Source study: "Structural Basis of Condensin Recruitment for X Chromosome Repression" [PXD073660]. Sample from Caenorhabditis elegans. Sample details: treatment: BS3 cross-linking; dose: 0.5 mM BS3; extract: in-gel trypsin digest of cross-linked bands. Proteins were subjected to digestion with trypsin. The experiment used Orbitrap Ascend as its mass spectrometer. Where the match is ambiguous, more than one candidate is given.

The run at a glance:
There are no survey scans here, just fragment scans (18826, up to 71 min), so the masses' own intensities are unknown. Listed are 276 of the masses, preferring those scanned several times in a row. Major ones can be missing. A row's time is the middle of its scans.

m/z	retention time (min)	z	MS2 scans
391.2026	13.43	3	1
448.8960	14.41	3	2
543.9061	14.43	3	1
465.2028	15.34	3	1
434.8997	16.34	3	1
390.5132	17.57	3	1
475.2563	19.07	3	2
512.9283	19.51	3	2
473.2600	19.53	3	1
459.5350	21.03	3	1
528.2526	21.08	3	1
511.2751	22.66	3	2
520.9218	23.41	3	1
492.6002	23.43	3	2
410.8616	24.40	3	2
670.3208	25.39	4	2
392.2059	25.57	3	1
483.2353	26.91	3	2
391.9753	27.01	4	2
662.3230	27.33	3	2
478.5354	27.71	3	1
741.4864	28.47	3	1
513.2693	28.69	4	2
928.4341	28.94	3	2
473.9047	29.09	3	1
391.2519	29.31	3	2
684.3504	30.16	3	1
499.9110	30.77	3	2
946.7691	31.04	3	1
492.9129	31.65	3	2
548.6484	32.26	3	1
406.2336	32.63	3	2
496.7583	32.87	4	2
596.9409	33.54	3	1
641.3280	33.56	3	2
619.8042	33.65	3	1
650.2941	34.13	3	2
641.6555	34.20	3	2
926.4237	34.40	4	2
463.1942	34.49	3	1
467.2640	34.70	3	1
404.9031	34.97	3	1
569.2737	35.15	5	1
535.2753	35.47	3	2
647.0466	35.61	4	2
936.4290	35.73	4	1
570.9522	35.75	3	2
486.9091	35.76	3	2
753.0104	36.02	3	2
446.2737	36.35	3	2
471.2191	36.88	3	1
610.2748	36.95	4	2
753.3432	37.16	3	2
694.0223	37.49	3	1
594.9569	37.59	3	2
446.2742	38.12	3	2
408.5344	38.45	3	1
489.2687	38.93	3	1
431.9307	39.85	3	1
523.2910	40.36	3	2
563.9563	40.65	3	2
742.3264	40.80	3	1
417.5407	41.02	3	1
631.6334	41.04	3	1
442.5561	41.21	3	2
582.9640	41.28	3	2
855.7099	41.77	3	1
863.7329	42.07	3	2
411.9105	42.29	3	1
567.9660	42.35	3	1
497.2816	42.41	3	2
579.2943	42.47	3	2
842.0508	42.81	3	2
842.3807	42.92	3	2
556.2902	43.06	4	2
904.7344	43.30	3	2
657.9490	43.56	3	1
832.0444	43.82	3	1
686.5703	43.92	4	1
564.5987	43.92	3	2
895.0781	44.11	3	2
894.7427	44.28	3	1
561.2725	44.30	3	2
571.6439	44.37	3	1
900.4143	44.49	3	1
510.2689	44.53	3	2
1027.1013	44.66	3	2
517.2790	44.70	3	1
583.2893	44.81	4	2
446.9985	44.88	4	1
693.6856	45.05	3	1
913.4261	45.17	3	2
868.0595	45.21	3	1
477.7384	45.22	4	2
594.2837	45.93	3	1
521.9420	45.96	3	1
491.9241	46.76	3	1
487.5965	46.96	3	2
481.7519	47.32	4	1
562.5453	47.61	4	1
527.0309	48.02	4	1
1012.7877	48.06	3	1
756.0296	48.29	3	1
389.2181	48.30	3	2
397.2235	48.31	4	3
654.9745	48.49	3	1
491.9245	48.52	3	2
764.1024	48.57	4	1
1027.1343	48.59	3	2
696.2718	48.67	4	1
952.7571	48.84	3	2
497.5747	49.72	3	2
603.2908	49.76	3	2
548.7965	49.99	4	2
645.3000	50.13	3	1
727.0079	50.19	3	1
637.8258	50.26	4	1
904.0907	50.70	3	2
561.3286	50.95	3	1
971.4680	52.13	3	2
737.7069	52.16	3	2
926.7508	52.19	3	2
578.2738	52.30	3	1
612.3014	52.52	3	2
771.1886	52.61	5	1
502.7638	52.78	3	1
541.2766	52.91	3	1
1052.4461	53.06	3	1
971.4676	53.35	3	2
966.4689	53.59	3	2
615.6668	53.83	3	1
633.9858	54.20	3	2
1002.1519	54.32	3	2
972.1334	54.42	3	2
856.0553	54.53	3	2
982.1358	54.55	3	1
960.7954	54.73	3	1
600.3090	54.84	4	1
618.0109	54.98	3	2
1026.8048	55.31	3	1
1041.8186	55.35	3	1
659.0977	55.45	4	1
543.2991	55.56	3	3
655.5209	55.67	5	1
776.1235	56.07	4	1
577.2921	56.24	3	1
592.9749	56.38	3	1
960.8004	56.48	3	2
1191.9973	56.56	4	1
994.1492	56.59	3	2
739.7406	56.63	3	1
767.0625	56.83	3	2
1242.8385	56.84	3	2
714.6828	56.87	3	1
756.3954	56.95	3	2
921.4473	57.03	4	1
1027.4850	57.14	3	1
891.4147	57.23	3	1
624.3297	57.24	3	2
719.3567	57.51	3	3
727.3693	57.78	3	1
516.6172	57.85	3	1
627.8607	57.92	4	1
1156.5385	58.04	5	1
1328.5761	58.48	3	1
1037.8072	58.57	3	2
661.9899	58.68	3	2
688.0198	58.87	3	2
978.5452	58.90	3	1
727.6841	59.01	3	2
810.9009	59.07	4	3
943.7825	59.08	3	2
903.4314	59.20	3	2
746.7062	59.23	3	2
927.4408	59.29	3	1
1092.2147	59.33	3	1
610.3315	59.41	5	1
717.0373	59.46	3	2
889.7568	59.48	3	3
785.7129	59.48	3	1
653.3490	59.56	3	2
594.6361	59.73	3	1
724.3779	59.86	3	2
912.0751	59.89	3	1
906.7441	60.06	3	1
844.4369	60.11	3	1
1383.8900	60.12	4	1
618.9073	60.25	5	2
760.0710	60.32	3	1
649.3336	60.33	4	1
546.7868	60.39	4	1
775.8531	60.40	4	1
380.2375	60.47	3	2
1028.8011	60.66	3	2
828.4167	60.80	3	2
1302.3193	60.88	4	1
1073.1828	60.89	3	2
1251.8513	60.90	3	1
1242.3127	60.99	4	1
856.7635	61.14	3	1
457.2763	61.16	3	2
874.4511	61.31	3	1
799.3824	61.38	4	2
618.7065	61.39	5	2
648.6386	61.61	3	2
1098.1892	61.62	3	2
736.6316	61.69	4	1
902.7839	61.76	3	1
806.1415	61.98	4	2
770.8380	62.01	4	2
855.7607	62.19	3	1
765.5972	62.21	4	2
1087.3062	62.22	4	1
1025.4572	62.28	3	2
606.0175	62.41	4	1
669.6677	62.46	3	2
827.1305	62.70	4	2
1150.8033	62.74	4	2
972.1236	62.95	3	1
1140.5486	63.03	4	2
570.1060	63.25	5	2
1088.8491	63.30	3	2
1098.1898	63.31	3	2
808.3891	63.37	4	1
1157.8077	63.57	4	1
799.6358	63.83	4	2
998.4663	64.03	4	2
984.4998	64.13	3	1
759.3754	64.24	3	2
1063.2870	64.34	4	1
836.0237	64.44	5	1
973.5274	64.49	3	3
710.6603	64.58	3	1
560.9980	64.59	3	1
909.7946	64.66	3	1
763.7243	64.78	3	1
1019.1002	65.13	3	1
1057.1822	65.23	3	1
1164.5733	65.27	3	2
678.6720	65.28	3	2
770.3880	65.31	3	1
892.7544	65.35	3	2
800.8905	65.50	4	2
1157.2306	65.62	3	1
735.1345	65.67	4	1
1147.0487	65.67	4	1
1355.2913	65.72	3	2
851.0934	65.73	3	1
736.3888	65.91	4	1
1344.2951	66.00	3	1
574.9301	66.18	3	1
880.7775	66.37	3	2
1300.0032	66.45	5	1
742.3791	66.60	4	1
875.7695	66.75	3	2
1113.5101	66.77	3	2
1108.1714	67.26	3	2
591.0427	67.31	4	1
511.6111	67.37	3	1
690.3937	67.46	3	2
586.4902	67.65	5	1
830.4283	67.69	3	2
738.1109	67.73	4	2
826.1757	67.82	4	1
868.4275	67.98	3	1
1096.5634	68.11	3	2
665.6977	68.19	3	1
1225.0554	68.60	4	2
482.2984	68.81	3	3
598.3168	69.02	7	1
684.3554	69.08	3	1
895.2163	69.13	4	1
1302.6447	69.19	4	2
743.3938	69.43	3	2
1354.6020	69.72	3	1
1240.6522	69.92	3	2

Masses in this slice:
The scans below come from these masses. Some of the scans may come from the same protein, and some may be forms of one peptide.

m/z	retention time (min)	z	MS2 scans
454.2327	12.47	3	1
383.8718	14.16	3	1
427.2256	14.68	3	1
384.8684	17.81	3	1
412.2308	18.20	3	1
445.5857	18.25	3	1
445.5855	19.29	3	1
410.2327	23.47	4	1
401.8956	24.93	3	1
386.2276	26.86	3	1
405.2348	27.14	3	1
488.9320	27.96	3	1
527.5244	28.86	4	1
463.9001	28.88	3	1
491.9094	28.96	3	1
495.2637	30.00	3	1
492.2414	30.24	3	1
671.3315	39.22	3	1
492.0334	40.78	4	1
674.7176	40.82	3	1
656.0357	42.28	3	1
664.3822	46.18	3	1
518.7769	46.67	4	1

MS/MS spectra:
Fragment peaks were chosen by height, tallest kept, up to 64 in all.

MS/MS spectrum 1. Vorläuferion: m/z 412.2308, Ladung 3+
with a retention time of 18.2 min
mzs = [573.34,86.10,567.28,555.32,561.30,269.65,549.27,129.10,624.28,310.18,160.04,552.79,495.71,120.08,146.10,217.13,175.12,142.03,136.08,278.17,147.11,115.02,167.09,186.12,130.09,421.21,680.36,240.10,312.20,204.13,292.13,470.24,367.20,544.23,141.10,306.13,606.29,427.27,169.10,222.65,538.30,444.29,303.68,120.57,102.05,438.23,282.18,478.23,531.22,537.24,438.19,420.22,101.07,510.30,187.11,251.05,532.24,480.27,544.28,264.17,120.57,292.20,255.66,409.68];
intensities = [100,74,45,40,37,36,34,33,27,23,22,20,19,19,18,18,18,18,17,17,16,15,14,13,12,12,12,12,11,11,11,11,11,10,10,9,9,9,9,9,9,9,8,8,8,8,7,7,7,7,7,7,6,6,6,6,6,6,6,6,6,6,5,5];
Best candidate: IK(cam)QQIEQYK (toss-up); else (cam)-IKQQIEQYK (long shot)
From: Chromosome condensation protein dpy-27 (dpy-27, P48996), if the peptide is right
Interpreted peaks, assuming the first: imm L/I (86.10), imm Q (101.07), imm E (102.05), y1-H2O (129.10), y1-NH3 (130.09), imm Y (136.08), b2-H2O 2+ (141.10), y1 (147.11), b4-NH3 2+ (269.65), b4 2+ (278.17), b2-NH3 (282.18), y2 (310.18), y3-H2O (420.22), y3-NH3 (421.21), b3 (427.27), y3 (438.23), b4-NH3 (538.30), y4-H2O (549.27), y8-NH3 2+ (552.79), b4 (555.32), y8 2+ (561.30), y4 (567.28), y5 (680.36)

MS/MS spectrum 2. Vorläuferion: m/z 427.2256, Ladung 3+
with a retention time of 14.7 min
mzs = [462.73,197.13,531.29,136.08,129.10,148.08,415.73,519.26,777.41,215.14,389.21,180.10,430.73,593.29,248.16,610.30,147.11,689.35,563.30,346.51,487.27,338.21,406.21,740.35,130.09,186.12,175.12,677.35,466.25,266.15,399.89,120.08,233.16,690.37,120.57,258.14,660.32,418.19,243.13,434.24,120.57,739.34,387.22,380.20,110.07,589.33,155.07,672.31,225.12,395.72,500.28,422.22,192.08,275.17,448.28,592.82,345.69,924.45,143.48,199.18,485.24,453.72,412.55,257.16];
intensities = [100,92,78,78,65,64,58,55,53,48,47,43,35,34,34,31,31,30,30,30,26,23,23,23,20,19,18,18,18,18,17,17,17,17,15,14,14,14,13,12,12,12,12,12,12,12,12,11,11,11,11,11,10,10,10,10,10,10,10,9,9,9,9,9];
Best candidate: ELIM(ox)STK(cam)EQK (toss-up); else ELIM(ox)STKE(cam)QK (long shot)
From: Chromosome condensation protein dpy-27 (dpy-27, P48996), if the peptide is right
Interpreted peaks, assuming the first: y1-H2O (129.10), y1-NH3 (130.09), y1 (147.11), a2 (215.14), b2-H2O (225.12), b2 (243.13), y2-H2O (257.16), y2-NH3 (258.14), y2 (275.17), b3-H2O (338.21), y5 2+ (345.69), y8 3+ (346.51), y6-H2O 2+ (380.20), y6 2+ (389.21), y7-CH4SO 2+ (430.73), y7-H2O 2+ (453.72), y7 2+ (462.73), b4-H2O (485.24), y8-CH4SO 2+ (487.27), y8 2+ (519.26), y4 (589.33), y6 (777.41), y7 (924.45)

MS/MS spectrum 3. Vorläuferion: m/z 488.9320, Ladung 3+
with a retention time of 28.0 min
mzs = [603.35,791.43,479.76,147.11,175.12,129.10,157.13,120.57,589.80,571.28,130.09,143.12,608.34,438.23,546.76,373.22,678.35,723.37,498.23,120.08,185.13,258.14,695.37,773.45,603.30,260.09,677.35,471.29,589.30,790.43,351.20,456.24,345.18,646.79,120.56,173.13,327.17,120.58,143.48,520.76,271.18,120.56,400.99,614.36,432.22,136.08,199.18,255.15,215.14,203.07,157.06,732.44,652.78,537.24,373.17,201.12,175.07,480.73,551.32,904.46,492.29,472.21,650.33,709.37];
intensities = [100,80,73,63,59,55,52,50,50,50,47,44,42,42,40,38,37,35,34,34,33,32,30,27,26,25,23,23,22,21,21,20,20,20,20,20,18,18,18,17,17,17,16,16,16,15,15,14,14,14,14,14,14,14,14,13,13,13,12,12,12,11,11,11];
Best candidate: QEE(-h2o)IRADNGPIIK (long shot); else QE(-h2o)EIRADNGPIIK (long shot)
From: Chromosome condensation protein dpy-27 (dpy-27, P48996), if the peptide is right
Interpreted peaks, assuming the first: y1-H2O (129.10), y1-NH3 (130.09), y1 (147.11), y9 2+ (492.29), b9 2+ (498.23), b10 2+ (546.76), b11 2+ (603.30), b6 (709.37)

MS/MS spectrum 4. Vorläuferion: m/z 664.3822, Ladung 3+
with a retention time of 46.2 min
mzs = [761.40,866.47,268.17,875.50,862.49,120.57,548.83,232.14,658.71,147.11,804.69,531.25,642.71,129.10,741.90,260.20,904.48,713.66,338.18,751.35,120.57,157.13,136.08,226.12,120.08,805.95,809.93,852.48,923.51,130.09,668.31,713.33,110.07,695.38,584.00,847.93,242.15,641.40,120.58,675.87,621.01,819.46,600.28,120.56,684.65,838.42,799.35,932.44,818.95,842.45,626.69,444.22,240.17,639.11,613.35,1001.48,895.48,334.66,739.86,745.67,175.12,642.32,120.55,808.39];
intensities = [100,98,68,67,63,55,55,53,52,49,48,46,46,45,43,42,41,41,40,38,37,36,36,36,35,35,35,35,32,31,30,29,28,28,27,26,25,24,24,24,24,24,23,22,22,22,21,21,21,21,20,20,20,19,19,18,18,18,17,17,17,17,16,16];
Best candidate: (+26)-LQLKQEEIRADNGPIIK (very likely)
From: Chromosome condensation protein dpy-27 (dpy-27, P48996)
Interpreted peaks: y1-H2O (129.10), y1-NH3 (130.09), y1 (147.11), a2 (240.17), y2 (260.20), b2 (268.17), y10 2+ (548.83), y11 2+ (613.35), y6 (641.40), precursor-NH3 3+ (658.71), b11 2+ (675.87), y13 2+ (741.90), b13 2+ (761.40), y14 2+ (805.95), b14 2+ (809.93), y15 2+ (862.49), b15 2+ (866.47), b7 (895.48)

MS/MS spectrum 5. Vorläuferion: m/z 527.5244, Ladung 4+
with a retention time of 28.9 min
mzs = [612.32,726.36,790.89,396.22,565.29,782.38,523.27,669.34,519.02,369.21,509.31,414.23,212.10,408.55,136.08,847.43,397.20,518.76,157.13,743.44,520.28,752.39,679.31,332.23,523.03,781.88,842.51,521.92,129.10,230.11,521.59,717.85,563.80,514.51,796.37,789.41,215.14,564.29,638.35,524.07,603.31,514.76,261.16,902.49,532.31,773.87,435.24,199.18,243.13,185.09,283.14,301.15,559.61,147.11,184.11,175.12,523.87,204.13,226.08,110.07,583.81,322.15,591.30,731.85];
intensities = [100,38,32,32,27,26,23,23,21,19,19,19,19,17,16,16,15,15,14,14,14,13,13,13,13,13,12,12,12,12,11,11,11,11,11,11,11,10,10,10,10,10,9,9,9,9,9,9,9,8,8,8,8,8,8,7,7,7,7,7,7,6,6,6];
Best candidate: QTAIIENNPSHLEQAEK(cam)K (likely)
From: Chromosome condensation protein dpy-27 (dpy-27, P48996), if the peptide is right
Interpreted peaks: imm H (110.07), y1-H2O (129.10), y1 (147.11), internal-PS (185.09), b2-H2O (212.10), internal-IE-CO (215.14), b2 (230.11), internal-IE (243.13), b3-H2O (283.14), b3 (301.15), internal-PSH (322.15), y2 (332.23), b4-H2O (396.22), b4-NH3 (397.20), y10 3+ (408.55), b4 (414.23), b5-H2O (509.31), y8 2+ (520.28), precursor-H2O 4+ (523.03), precursor-NH3 4+ (523.27), y4 (532.31), y9 2+ (563.80), y14 3+ (565.29), y10-H2O 2+ (603.31), y10 2+ (612.32), b6-H2O (638.35), y11 2+ (669.34), y12-NH3 2+ (717.85), y12 2+ (726.36), b7-H2O (752.39), y13-H2O 2+ (781.88), y13-NH3 2+ (782.38), y6 (789.41), y13 2+ (790.89), y14 2+ (847.43), y7 (902.49)

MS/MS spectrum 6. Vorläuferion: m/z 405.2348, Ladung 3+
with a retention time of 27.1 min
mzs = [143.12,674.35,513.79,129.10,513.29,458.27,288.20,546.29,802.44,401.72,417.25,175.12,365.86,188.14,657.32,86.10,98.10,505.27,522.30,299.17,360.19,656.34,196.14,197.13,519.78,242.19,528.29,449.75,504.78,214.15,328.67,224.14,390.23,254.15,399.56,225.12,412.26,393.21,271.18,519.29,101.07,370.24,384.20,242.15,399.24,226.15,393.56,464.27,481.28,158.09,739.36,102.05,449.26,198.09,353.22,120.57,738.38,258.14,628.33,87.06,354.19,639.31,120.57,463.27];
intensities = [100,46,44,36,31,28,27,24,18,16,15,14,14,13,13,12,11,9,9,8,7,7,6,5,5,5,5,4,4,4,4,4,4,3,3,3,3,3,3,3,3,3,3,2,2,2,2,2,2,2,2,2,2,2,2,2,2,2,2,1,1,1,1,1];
Best candidate: (cam)-LQLKQEEIR (very likely)
From: Chromosome condensation protein dpy-27 (dpy-27, P48996)
Interpreted peaks: imm L/I (86.10), imm Q (101.07), imm E (102.05), a1 (143.12), y1-NH3 (158.09), y1 (175.12), internal-QL-CO (214.15), internal-QL (242.15), internal-LK (242.19), a2 (271.18), y2 (288.20), b2 (299.17), y5-H2O 2+ (328.67), internal-QLK (370.24), y6-NH3 2+ (393.21), y3-H2O (399.24), precursor-NH3 3+ (399.56), y6 2+ (401.72), b3 (412.26), y3 (417.25), y7-H2O 2+ (449.26), y7-NH3 2+ (449.75), y7 2+ (458.27), y8-H2O 2+ (513.29), y8-NH3 2+ (513.79), y8 2+ (522.30), y4 (546.29), y5-H2O (656.34), y5-NH3 (657.32), y5 (674.35), y6 (802.44)

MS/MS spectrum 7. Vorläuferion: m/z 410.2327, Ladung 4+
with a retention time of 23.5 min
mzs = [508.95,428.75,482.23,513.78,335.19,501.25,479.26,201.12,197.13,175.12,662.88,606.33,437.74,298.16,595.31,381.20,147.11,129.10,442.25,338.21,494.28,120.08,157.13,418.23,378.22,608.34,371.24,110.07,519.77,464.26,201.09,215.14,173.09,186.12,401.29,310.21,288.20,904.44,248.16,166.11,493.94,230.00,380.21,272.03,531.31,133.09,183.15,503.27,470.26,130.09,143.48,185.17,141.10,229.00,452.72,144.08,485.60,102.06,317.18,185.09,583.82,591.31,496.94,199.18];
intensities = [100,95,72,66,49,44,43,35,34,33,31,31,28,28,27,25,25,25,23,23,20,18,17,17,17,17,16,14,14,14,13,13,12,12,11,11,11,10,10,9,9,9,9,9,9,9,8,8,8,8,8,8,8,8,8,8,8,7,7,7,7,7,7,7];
Best candidate: IAELK(cam)SSIAAHERR (very likely)
From: Chromosome condensation protein dpy-27 (dpy-27, P48996)
Interpreted peaks: imm E (102.06), imm H (110.07), a2 (157.13), y2 2+ (166.11), y1 (175.12), y7-NH3 2+ (418.23), y11 3+ (442.25), y8 2+ (470.26), y13 3+ (508.95), y9 2+ (513.78), y10 2+ (606.33), y11 2+ (662.88)

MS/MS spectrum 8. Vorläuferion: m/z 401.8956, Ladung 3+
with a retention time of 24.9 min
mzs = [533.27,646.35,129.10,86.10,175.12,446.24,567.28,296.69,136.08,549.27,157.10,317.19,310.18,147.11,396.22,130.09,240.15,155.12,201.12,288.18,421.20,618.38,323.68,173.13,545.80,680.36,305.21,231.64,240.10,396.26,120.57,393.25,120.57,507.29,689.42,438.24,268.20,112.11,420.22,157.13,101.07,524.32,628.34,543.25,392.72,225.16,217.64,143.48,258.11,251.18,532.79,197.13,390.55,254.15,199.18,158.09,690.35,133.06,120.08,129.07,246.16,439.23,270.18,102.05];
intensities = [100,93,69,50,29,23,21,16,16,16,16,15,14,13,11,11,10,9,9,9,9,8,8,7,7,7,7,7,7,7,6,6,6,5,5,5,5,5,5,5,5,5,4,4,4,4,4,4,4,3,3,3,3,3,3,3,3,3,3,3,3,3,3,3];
Best candidate: (+26)-IKQQIEQYK (very likely)
From: Chromosome condensation protein dpy-27 (dpy-27, P48996)
Interpreted peaks: imm L/I (86.10), imm Q (101.07), imm E (102.05), a1 (112.11), y1-H2O (129.10), y1-NH3 (130.09), imm Y (136.08), y1 (147.11), b2-NH3 (251.18), b4-NH3 2+ (254.15), b2 (268.20), y2 (310.18), precursor-NH3 3+ (396.22), b3 (396.26), y3-H2O (420.22), y3-NH3 (421.20), y3 (438.24), b4-NH3 (507.29), b4 (524.32), y8 2+ (532.79), y4-H2O (549.27), y4 (567.28), y5 (680.36)

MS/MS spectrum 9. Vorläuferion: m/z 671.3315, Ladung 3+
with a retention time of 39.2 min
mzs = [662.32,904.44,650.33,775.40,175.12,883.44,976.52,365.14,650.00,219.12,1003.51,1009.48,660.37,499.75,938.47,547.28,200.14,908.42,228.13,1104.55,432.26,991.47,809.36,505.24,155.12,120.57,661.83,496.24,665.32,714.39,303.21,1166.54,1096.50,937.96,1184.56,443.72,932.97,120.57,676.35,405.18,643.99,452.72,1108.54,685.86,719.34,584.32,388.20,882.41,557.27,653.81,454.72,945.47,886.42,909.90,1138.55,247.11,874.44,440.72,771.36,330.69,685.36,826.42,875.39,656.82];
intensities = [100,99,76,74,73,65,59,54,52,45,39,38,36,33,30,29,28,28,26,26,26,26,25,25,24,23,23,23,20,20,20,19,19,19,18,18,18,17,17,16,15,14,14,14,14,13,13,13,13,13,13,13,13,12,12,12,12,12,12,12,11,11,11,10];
Best candidate: M(ox)VNYREVTVEDLDEKR (near certain)
From: Chromosome condensation protein dpy-27 (dpy-27, P48996)
Interpreted peaks: y1 (175.12), a2 (219.12), b2 (247.11), y2 (303.21), y5 2+ (330.69), y6 2+ (388.20), b6 2+ (405.18), y3 (432.26), y7-H2O 2+ (443.72), y7 2+ (452.72), b7 2+ (454.72), b8-H2O 2+ (496.24), b8 2+ (505.24), y4 (547.28), precursor-CH4SO 3+ (650.00), precursor-CH4SO 3+ isotope (650.33), y5 (660.37), precursor-H2O 3+ (665.32), y6 (775.40), b6 (809.36), y13 2+ (826.42), y14-H2O 2+ (874.44), y14 2+ (883.44), y7-H2O (886.42), y7 (904.44), b7 (908.42), y15 2+ (932.97), b8-CH4SO (945.47), b8-H2O (991.47), y8 (1003.51), b8 (1009.48), y9 (1104.55), b9 (1108.54)

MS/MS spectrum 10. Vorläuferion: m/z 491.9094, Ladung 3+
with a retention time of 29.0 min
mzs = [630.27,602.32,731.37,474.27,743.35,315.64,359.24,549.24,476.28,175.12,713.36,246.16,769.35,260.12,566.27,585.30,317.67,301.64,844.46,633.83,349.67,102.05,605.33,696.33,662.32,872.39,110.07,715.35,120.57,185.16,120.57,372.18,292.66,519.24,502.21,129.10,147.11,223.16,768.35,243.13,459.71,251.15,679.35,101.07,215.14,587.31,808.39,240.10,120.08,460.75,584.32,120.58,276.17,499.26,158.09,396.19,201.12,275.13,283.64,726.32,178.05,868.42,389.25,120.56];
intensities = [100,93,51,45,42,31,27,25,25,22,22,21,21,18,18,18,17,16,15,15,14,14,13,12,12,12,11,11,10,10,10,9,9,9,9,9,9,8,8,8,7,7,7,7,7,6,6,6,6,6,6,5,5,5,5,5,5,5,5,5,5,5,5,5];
Best candidate: (+26)-DRM(ox)GQLEQDIAR (very likely)
From: Chromosome condensation protein dpy-27 (dpy-27, P48996)
Interpreted peaks: imm Q (101.07), imm E (102.05), y1-NH3 (158.09), y1 (175.12), internal-LE-CO (215.14), internal-LE (243.13), y2 (246.16), y5-H2O 2+ (292.66), b5 2+ (315.64), y3 (359.24), b6 2+ (372.18), y4 (474.27), b4 (502.21), b9-H2O 2+ (549.24), b5-CH4SO (566.27), y5-H2O (584.32), y5-NH3 (585.30), y5 (602.32), b5 (630.27), b6-CH4SO (679.35), y6-H2O (713.36), a6 (715.35), b6-NH3 (726.32), y6 (731.37), b6 (743.35), b7-CH4SO (808.39), y7 (844.46), b7 (872.39)

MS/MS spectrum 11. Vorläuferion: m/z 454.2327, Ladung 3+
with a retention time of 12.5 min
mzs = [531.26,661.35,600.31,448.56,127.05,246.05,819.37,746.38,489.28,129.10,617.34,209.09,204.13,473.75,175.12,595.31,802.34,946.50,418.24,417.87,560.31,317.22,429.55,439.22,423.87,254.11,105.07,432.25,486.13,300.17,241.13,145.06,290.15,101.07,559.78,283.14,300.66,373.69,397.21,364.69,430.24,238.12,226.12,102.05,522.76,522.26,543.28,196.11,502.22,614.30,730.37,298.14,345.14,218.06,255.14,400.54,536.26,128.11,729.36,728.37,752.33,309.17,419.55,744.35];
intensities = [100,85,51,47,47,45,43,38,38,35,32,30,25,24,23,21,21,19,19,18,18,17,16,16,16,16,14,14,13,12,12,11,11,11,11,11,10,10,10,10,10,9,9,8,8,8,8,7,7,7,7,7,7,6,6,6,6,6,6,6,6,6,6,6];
Best candidate: (cam)-NKDSIEQAKDR (toss-up); else NK(cam)DSIEQAKDR (long shot)
From: Chromosome condensation protein dpy-27 (dpy-27, P48996), if the peptide is right
Interpreted peaks, assuming the first: imm Q (101.07), imm E (102.05), y1 (175.12), b2-NH3 (283.14), y2 (290.15), b2 (300.17), y5-NH3 2+ (300.66), y5 2+ (309.17), y6-H2O 2+ (364.69), y6 2+ (373.69), y10 3+ (397.21), y3 (418.24), y7 2+ (430.24), precursor-NH3 3+ (448.56), y8 2+ (473.75), y4 (489.28), b4 (502.22), y9-H2O 2+ (522.26), y9-NH3 2+ (522.76), y9 2+ (531.26), y10 2+ (595.31), y5-NH3 (600.31), y5 (617.34), y6-H2O (728.37), y6-NH3 (729.36), b6 (744.35), y6 (746.38), y8 (946.50)

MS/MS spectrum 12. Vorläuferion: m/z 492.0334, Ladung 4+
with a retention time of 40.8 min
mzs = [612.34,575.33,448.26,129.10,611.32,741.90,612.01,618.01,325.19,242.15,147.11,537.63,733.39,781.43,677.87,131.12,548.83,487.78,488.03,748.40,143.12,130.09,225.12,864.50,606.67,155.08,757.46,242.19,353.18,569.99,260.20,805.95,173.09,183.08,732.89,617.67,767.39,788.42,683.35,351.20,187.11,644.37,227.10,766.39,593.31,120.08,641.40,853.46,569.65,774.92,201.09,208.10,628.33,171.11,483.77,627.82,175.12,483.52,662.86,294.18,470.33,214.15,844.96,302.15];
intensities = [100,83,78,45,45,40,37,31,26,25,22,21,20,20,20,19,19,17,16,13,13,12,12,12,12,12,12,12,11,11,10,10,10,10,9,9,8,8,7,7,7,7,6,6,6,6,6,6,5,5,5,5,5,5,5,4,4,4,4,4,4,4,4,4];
Compared with scan 4, the neutral mass is about 26.02 Da lighter. Recurring here: that scan's y1, y2, y6, y10 2+, y13 2+ and y14 2+. Shifted by that mass, divided by the ion's charge: that scan's b2 to 242.15, b11 2+ to 662.86, b13 2+ to 748.40, b15 2+ to 853.46.
Best candidate: LQLKQEEIRADNGPIIK (near certain)
From: Chromosome condensation protein dpy-27 (dpy-27, P48996)
Interpreted peaks: y1-H2O (129.10), y1-NH3 (130.09), y1 (147.11), a2 (214.15), b2-NH3 (225.12), b2 (242.15), y2-H2O (242.19), y2 (260.20), y4 (470.33), y9-NH3 2+ (483.77), precursor-NH3 4+ (487.78), precursor-NH3 4+ isotope (488.03), y14 3+ (537.63), y10 2+ (548.83), y15 3+ (575.33), y16 3+ (618.01), y6 (641.40), b11 2+ (662.86), y12 2+ (677.87), y13-H2O 2+ (732.89), y13-NH3 2+ (733.39), y13 2+ (741.90), b13 2+ (748.40), b14-NH3 2+ (788.42), y14 2+ (805.95), b15-NH3 2+ (844.96), b15 2+ (853.46)

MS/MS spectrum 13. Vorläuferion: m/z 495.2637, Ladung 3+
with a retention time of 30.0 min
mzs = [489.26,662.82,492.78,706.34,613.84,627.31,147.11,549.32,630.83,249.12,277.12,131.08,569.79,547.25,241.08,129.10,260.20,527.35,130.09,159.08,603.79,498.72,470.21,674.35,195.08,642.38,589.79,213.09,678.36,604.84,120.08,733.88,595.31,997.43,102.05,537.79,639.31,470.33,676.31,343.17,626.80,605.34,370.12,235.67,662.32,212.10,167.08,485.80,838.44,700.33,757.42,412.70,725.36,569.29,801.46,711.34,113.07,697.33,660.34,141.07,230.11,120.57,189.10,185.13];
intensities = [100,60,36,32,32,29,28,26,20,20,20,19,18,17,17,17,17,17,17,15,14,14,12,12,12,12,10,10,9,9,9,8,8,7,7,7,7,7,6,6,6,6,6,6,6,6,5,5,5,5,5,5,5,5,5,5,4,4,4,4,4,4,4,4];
Against scan 12, this peptide measures about 481.34 Da lighter. Recurring here: that scan's y1, y2 and y4.
Best candidate: QEEIRADN(deam)GPIIK (near certain)
From: Chromosome condensation protein dpy-27 (dpy-27, P48996)
Interpreted peaks: imm E (102.05), y1-H2O (129.10), y1-NH3 (130.09), y1 (147.11), a2 (230.11), y4 2+ (235.67), b2-NH3 (241.08), y2 (260.20), internal-RAD (343.17), b3-NH3 (370.12), b7-H2O 2+ (412.70), b8-H2O 2+ (470.21), y4 (470.33), precursor-H2O 3+ (489.26), y9 2+ (492.78), b9-H2O 2+ (498.72), y5 (527.35), b10-H2O 2+ (547.25), y10 2+ (549.32), b11-H2O 2+ (603.79), y11 2+ (613.84), b5-NH3 (639.31), y6 (642.38), b12-H2O 2+ (660.34), y12 2+ (678.36), b9-NH3 (997.43)

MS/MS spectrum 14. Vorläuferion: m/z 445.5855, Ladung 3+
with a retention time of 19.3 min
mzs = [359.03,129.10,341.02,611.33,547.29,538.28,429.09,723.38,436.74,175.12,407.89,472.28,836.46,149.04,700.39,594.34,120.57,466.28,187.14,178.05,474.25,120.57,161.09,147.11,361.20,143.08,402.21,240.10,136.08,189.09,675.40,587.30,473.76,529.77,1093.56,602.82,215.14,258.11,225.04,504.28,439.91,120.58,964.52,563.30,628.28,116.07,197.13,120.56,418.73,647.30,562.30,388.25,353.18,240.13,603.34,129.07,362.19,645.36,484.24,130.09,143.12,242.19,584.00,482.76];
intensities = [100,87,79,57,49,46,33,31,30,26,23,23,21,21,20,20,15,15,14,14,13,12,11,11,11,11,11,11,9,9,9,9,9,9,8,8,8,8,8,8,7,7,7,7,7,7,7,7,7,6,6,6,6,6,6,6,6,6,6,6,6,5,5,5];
Best candidate: IKQ(deam)QIEQYKR (very likely)
From: Chromosome condensation protein dpy-27 (dpy-27, P48996)
Interpreted peaks: imm Y (136.08), y1 (175.12), b2 (242.19), y5 2+ (362.19), y9 3+ (407.89), y6 2+ (418.73), precursor-NH3 3+ (439.91), y3 (466.28), y7-H2O 2+ (473.76), y7-NH3 2+ (474.25), y7 2+ (482.76), y8-H2O 2+ (538.28), y8 2+ (547.29), y4 (594.34), y9-NH3 2+ (602.82), y9 2+ (611.33), y5 (723.38), y6 (836.46), y7 (964.52), y8 (1093.56)

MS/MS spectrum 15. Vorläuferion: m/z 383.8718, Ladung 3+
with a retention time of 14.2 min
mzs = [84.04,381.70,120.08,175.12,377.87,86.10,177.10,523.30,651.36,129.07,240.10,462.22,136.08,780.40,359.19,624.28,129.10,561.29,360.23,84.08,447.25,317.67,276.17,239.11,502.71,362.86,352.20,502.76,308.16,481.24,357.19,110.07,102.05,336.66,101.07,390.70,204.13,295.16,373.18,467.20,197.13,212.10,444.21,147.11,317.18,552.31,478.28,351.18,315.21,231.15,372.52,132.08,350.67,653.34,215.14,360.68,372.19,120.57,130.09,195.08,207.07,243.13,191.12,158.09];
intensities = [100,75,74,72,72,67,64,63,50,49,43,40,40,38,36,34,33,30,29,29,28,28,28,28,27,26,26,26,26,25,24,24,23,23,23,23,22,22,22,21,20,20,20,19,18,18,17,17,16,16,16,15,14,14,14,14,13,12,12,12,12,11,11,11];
Best candidate: QQIEQYK(cam)R (very likely)
From: Chromosome condensation protein dpy-27 (dpy-27, P48996)
Interpreted peaks: imm E-H2O (84.04), imm L/I (86.10), a1 (101.07), imm E (102.05), imm Y (136.08), y1-NH3 (158.09), y1 (175.12), internal-IE-CO (215.14), b2-H2O (239.11), b2-NH3 (240.10), internal-IE (243.13), y4-NH3 2+ (317.67), b3-H2O (352.20), y2 (360.23), precursor-H2O 3+ (377.87), y5-H2O 2+ (381.70), y5 2+ (390.70), y6 2+ (447.25), b4-H2O (481.24), y7-NH3 2+ (502.76), y3 (523.30), y4 (651.36), y5 (780.40)

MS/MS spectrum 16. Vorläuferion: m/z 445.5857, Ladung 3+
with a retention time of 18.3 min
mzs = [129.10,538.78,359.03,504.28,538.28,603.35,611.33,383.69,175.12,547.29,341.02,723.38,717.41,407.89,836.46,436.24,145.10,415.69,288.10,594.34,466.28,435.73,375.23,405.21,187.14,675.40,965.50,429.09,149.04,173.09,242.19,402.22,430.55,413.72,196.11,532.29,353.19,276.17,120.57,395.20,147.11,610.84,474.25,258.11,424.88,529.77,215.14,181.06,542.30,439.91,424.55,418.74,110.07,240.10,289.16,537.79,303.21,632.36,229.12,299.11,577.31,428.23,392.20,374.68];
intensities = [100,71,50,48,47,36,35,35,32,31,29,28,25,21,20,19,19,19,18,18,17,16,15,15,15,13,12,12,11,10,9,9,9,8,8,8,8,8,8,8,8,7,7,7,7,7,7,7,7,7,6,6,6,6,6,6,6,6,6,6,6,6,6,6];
Same precursor as scan 14. A modification may sit on another residue here, which would move the fragments between the two sites. Recurring here: scan 14's y3, y4, y5, y6, y6 2+, y8 2+, y9 2+ and y9 3+.
Best candidate: IKQQ(deam)IEQYKR (very likely); else IKQ(deam)QIEQYKR (long shot)
From: Chromosome condensation protein dpy-27 (dpy-27, P48996)
Interpreted peaks, assuming the first: y1 (175.12), b2 (242.19), y4-NH3 2+ (289.16), y2 (303.21), y5-H2O 2+ (353.19), y9 3+ (407.89), y6 2+ (418.74), precursor-NH3 3+ (439.91), y3 (466.28), y7-H2O 2+ (474.25), y8-H2O 2+ (538.28), y8-NH3 2+ (538.78), y8 2+ (547.29), y4-NH3 (577.31), y4 (594.34), y9 2+ (611.33), y5 (723.38), y6 (836.46), y7 (965.50)

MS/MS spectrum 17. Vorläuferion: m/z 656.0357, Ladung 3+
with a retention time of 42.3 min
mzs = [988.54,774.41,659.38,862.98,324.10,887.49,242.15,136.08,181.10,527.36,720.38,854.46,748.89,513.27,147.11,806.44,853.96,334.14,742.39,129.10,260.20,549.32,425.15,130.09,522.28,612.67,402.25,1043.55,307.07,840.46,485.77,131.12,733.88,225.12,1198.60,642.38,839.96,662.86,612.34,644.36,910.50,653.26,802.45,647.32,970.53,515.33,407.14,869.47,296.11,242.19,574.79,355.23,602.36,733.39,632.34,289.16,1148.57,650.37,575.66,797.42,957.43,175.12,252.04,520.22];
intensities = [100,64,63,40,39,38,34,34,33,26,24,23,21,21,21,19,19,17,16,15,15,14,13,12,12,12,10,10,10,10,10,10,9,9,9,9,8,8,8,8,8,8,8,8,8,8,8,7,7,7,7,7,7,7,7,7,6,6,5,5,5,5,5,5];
Relative to scan 12, this peptide measures about 0.98 Da heavier. Recurring here: that scan's b2, b11 2+, y1 and y2. Shifted by that mass, divided by the ion's charge: that scan's b13 2+ to 748.89, b15 2+ to 853.96, y6 to 642.38, y10 2+ to 549.32, y13 2+ to 742.39.
Best candidate: LQLKQEEIRADN(deam)GPIIK (near certain)
From: Chromosome condensation protein dpy-27 (dpy-27, P48996)
Interpreted peaks: y1-H2O (129.10), y1-NH3 (130.09), y1 (147.11), b2-NH3 (225.12), b2 (242.15), y2-H2O (242.19), y2 (260.20), b3 (355.23), y5 (527.36), y10 2+ (549.32), y15 3+ (575.66), y6 (642.38), precursor-NH3 3+ (650.37), b11 2+ (662.86), b12 2+ (720.38), y13-H2O 2+ (733.39), y13-NH3 2+ (733.88), y13 2+ (742.39), b13 2+ (748.89), b14 2+ (797.42), y14 2+ (806.44), b15 2+ (853.96), y15-NH3 2+ (854.46), y15 2+ (862.98), b7 (869.47), b16 2+ (910.50)

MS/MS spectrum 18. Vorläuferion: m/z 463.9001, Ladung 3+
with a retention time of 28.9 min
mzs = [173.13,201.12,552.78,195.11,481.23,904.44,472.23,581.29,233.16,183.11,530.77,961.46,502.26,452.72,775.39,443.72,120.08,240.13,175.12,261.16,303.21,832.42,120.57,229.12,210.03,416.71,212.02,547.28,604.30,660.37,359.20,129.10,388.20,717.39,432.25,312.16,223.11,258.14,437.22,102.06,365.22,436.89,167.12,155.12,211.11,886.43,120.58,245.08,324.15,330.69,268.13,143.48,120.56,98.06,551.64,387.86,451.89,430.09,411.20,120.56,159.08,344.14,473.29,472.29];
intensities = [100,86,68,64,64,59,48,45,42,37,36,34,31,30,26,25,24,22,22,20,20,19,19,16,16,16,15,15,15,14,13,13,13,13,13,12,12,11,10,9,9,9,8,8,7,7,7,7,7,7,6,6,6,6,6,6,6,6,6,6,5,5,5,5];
Best candidate: EVTVEDLD(cam)EKR (long shot); else EVTVED(cam)LDEKR (long shot); else EVTVE(cam)DLDEKR (long shot)
From: Chromosome condensation protein dpy-27 (dpy-27, P48996), if the peptide is right
Interpreted peaks, assuming the first: a1 (102.06), y1 (175.12), a2 (201.12), b2-H2O (211.11), b2 (229.12), y2 (303.21), b3-H2O (312.16), internal-VED (344.14), y5 2+ (359.20), y9 3+ (387.86), y6 2+ (416.71), y3 (432.25), y7-H2O 2+ (472.23), y7 2+ (481.23), y8 2+ (530.77), y9 2+ (581.29), y4 (604.30), y5 (717.39), y6 (832.42), y7 (961.46)

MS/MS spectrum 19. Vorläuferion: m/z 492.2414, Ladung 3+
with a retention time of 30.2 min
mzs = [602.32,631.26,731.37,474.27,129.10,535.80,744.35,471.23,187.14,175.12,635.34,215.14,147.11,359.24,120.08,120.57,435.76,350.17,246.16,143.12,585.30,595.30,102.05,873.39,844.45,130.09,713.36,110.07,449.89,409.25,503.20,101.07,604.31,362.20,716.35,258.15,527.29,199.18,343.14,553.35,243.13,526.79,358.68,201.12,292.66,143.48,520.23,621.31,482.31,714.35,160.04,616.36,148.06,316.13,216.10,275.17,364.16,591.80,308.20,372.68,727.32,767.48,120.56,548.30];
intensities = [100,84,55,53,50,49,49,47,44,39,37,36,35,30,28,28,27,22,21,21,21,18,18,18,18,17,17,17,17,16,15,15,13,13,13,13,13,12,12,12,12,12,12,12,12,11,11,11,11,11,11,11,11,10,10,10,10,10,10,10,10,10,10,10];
Against scan 10, this peptide measures about 1.00 Da heavier. Shared peaks include scan 10's y1, y2, y3, y4, y5, y6 and y7. Shifted by that mass, divided by the ion's charge: scan 10's b4 to 503.20, b5 to 631.26, b5 2+ to 316.13, b6 to 744.35, b6 2+ to 372.68.
Best candidate: (carb)-DRMGQLEQDIAR (likely)
From: Chromosome condensation protein dpy-27 (dpy-27, P48996), if the peptide is right
Interpreted peaks: imm Q (101.07), imm E (102.05), y1 (175.12), internal-LE-CO (215.14), internal-LE (243.13), y2 (246.16), y5-H2O 2+ (292.66), b5 2+ (316.13), y3 (359.24), b6-NH3 2+ (364.16), b6 2+ (372.68), y4 (474.27), b4 (503.20), y5-NH3 (585.30), y5 (602.32), b5 (631.26), y6-H2O (713.36), a6 (716.35), b6-NH3 (727.32), y6 (731.37), b6 (744.35), y7 (844.45), b7 (873.39)

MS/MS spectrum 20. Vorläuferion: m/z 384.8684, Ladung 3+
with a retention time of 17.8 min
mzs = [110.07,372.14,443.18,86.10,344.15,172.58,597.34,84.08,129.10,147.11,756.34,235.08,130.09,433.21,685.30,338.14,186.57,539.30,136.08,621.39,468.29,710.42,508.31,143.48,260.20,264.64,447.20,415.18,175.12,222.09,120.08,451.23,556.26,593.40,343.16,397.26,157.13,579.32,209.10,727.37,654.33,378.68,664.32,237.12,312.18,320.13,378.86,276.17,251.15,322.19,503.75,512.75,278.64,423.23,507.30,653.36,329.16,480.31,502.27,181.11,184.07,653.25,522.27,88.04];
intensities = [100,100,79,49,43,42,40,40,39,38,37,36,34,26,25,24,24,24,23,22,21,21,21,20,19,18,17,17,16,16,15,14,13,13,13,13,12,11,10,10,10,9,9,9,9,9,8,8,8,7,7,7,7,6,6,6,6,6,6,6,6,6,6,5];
Best candidate: HN(-nh3)HALEAHLK (likely)
From: Chromosome condensation protein dpy-27 (dpy-27, P48996), if the peptide is right
Interpreted peaks: imm K-NH3 (84.08), imm L/I (86.10), imm H (110.07), y1-H2O (129.10), y1-NH3 (130.09), y1 (147.11), internal-HA-CO (181.11), b3 2+ (186.57), internal-HA (209.10), b4 2+ (222.09), b2 (235.08), internal-HL (251.15), y2 (260.20), b5 2+ (278.64), internal-EAH-H2O (320.13), internal-HAL (322.19), internal-EAH (338.14), b6 2+ (343.16), a3 (344.15), b3 (372.14), b7 2+ (378.68), precursor-H2O 3+ (378.86), y3 (397.26), a4 (415.18), b4 (443.18), b8 2+ (447.20), internal-HALE (451.23), y4 (468.29), b9 2+ (503.75), b5 (556.26), y5-H2O (579.32), y5 (597.34), b6 (685.30), y6 (710.42), b7 (756.34)

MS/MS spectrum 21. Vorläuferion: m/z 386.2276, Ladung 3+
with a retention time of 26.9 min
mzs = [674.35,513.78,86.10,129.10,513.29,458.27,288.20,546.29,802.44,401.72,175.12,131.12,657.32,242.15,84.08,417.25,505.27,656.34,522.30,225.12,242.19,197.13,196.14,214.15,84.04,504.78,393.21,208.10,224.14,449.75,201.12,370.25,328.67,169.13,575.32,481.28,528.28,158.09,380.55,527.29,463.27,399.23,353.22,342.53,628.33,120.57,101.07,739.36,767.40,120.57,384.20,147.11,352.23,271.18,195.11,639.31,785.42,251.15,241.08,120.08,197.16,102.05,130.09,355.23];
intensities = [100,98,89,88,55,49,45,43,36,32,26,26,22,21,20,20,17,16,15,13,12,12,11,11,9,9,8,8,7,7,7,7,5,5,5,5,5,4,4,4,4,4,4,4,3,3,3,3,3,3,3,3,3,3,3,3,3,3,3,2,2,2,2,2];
Against scan 6, this peptide measures about 57.02 Da lighter. Shared peaks include scan 6's y2, y3, y4, y5, y6, y6 2+, y7 2+ and y8 2+. Shifted by that mass: scan 6's b2 to 242.15, b3 to 355.23.
Best candidate: LQLKQEEIR (near certain)
From: Chromosome condensation protein dpy-27 (dpy-27, P48996)
Interpreted peaks: imm E-H2O (84.04), imm K-NH3 (84.08), imm L/I (86.10), imm Q (101.07), imm E (102.05), y1-NH3 (158.09), y1 (175.12), a2 (214.15), b2-H2O (224.14), b2-NH3 (225.12), b2 (242.15), internal-LK (242.19), y2-NH3 (271.18), y2 (288.20), y5-H2O 2+ (328.67), b3 (355.23), internal-QLK (370.25), precursor-NH3 3+ (380.55), y6-NH3 2+ (393.21), y3-H2O (399.23), y6 2+ (401.72), y3 (417.25), y7-NH3 2+ (449.75), y7 2+ (458.27), y8-H2O 2+ (513.29), y8-NH3 2+ (513.78), y8 2+ (522.30), y4-H2O (528.28), y4 (546.29), y5-H2O (656.34), y5-NH3 (657.32), y5 (674.35), y6-NH3 (785.42), y6 (802.44)

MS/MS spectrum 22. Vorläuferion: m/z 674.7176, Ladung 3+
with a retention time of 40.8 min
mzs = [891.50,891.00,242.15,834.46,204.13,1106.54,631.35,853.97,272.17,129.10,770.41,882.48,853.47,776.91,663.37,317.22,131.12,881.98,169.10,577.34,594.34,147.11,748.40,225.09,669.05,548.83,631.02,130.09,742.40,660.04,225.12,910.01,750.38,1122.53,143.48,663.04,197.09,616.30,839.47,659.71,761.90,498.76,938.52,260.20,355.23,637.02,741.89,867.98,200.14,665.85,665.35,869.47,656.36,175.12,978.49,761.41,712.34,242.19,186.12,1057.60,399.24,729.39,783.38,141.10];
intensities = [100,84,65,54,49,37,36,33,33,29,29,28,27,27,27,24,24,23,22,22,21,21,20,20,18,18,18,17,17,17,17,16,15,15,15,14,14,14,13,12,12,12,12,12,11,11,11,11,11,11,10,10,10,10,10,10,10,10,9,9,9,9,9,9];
Relative to scan 12, the neutral mass is about 57.03 Da heavier. Recurring here: scan 12's b2, y1 and y2. Shifted by that mass, divided by the ion's charge: that scan's b13 2+ to 776.91, b15 2+ to 881.98, y10 2+ to 577.34, y13 2+ to 770.41, y14 2+ to 834.46.
Best candidate: LQLKQEEIRAD(cam)NGPIIK (toss-up); else LQLK(cam)QEEIRADNGPIIK (long shot)
From: Chromosome condensation protein dpy-27 (dpy-27, P48996), if the peptide is right
Interpreted peaks, assuming the first: y1-H2O (129.10), y1-NH3 (130.09), y1 (147.11), b2-NH3 (225.12), b2 (242.15), y2-H2O (242.19), y2 (260.20), b3 (355.23), y10 2+ (577.34), y15 3+ (594.34), y16 3+ (637.02), precursor-NH3 3+ (669.05), b12 2+ (748.40), y13-H2O 2+ (761.41), y13-NH3 2+ (761.90), y13 2+ (770.41), b13 2+ (776.91), y14 2+ (834.46), b7 (869.47), b15 2+ (881.98), y15-NH3 2+ (882.48), y15 2+ (891.00), y15 2+ isotope (891.50), b16 2+ (938.52)

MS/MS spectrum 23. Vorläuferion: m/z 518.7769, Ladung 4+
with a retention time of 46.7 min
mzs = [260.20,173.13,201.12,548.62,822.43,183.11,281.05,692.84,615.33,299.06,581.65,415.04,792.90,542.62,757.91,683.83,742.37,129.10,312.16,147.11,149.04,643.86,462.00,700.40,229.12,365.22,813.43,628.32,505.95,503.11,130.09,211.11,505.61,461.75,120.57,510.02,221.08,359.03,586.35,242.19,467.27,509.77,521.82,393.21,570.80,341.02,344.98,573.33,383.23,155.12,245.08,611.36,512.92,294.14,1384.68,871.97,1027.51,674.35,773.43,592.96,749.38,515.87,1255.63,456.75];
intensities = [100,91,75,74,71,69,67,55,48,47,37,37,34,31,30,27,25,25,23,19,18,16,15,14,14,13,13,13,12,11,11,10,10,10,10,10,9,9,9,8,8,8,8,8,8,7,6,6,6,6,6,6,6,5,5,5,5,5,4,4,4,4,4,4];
Best candidate: EVTVEDLDEKRAQIADLK (near certain)
From: Chromosome condensation protein dpy-27 (dpy-27, P48996)
Interpreted peaks: y1-H2O (129.10), y1-NH3 (130.09), y1 (147.11), a2 (201.12), b2-H2O (211.11), b2 (229.12), y2-H2O (242.19), internal-ED (245.08), y2 (260.20), b3-H2O (312.16), y16 4+ (461.75), y16 4+ isotope (462.00), y12 3+ (467.27), y13 3+ (505.61), y13 3+ isotope (505.95), y9 2+ (521.82), y14 3+ (548.62), y15 3+ (581.65), y10 2+ (586.35), y16 3+ (615.33), y11 2+ (643.86), y12 2+ (700.40), y13 2+ (757.91), y14-H2O 2+ (813.43), y14 2+ (822.43), y15 2+ (871.97)

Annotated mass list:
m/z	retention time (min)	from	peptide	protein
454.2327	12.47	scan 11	(cam)-NKDSIEQAKDR (uncertain)	dpy-27, if the peptide is right
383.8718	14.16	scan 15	QQIEQYK(cam)R	dpy-27
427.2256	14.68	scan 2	ELIM(ox)STK(cam)EQK (uncertain)	dpy-27, if the peptide is right
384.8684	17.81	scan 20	HN(-nh3)HALEAHLK (uncertain)	dpy-27, if the peptide is right
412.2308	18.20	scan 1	IK(cam)QQIEQYK (uncertain)	dpy-27, if the peptide is right
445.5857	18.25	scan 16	IKQQ(deam)IEQYKR (site uncertain)	dpy-27
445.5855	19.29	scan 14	IKQ(deam)QIEQYKR	dpy-27
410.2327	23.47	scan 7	IAELK(cam)SSIAAHERR	dpy-27
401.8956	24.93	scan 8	(+26)-IKQQIEQYK	dpy-27
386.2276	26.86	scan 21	LQLKQEEIR	dpy-27
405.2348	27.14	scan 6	(cam)-LQLKQEEIR	dpy-27
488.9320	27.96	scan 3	QEE(-h2o)IRADNGPIIK (only a guess)	dpy-27, if the peptide is right
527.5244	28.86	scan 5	QTAIIENNPSHLEQAEK(cam)K (uncertain)	dpy-27, if the peptide is right
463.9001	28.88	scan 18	EVTVEDLD(cam)EKR (only a guess)	dpy-27, if the peptide is right
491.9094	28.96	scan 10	(+26)-DRM(ox)GQLEQDIAR	dpy-27
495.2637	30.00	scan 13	QEEIRADN(deam)GPIIK	dpy-27
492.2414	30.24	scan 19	(carb)-DRMGQLEQDIAR (uncertain)	dpy-27, if the peptide is right
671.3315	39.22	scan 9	M(ox)VNYREVTVEDLDEKR	dpy-27
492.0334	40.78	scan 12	LQLKQEEIRADNGPIIK	dpy-27
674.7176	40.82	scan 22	LQLKQEEIRAD(cam)NGPIIK (uncertain)	dpy-27, if the peptide is right
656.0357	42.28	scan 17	LQLKQEEIRADN(deam)GPIIK	dpy-27
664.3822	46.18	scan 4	(+26)-LQLKQEEIRADNGPIIK	dpy-27
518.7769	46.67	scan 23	EVTVEDLDEKRAQIADLK	dpy-27

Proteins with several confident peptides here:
- Scans 4, 6, 7, 8, 9, 10, 12, 13, 14, 15, 16, 17, 21 and 23: 10 peptides of Chromosome condensation protein dpy-27 (dpy-27, P48996). These scans cover residues 807-823, 843-879, 892-901 and 923-934 of its 1469 residues. Scans 1, 2, 3, 5, 11, 18, 19, 20 and 22 may belong here too.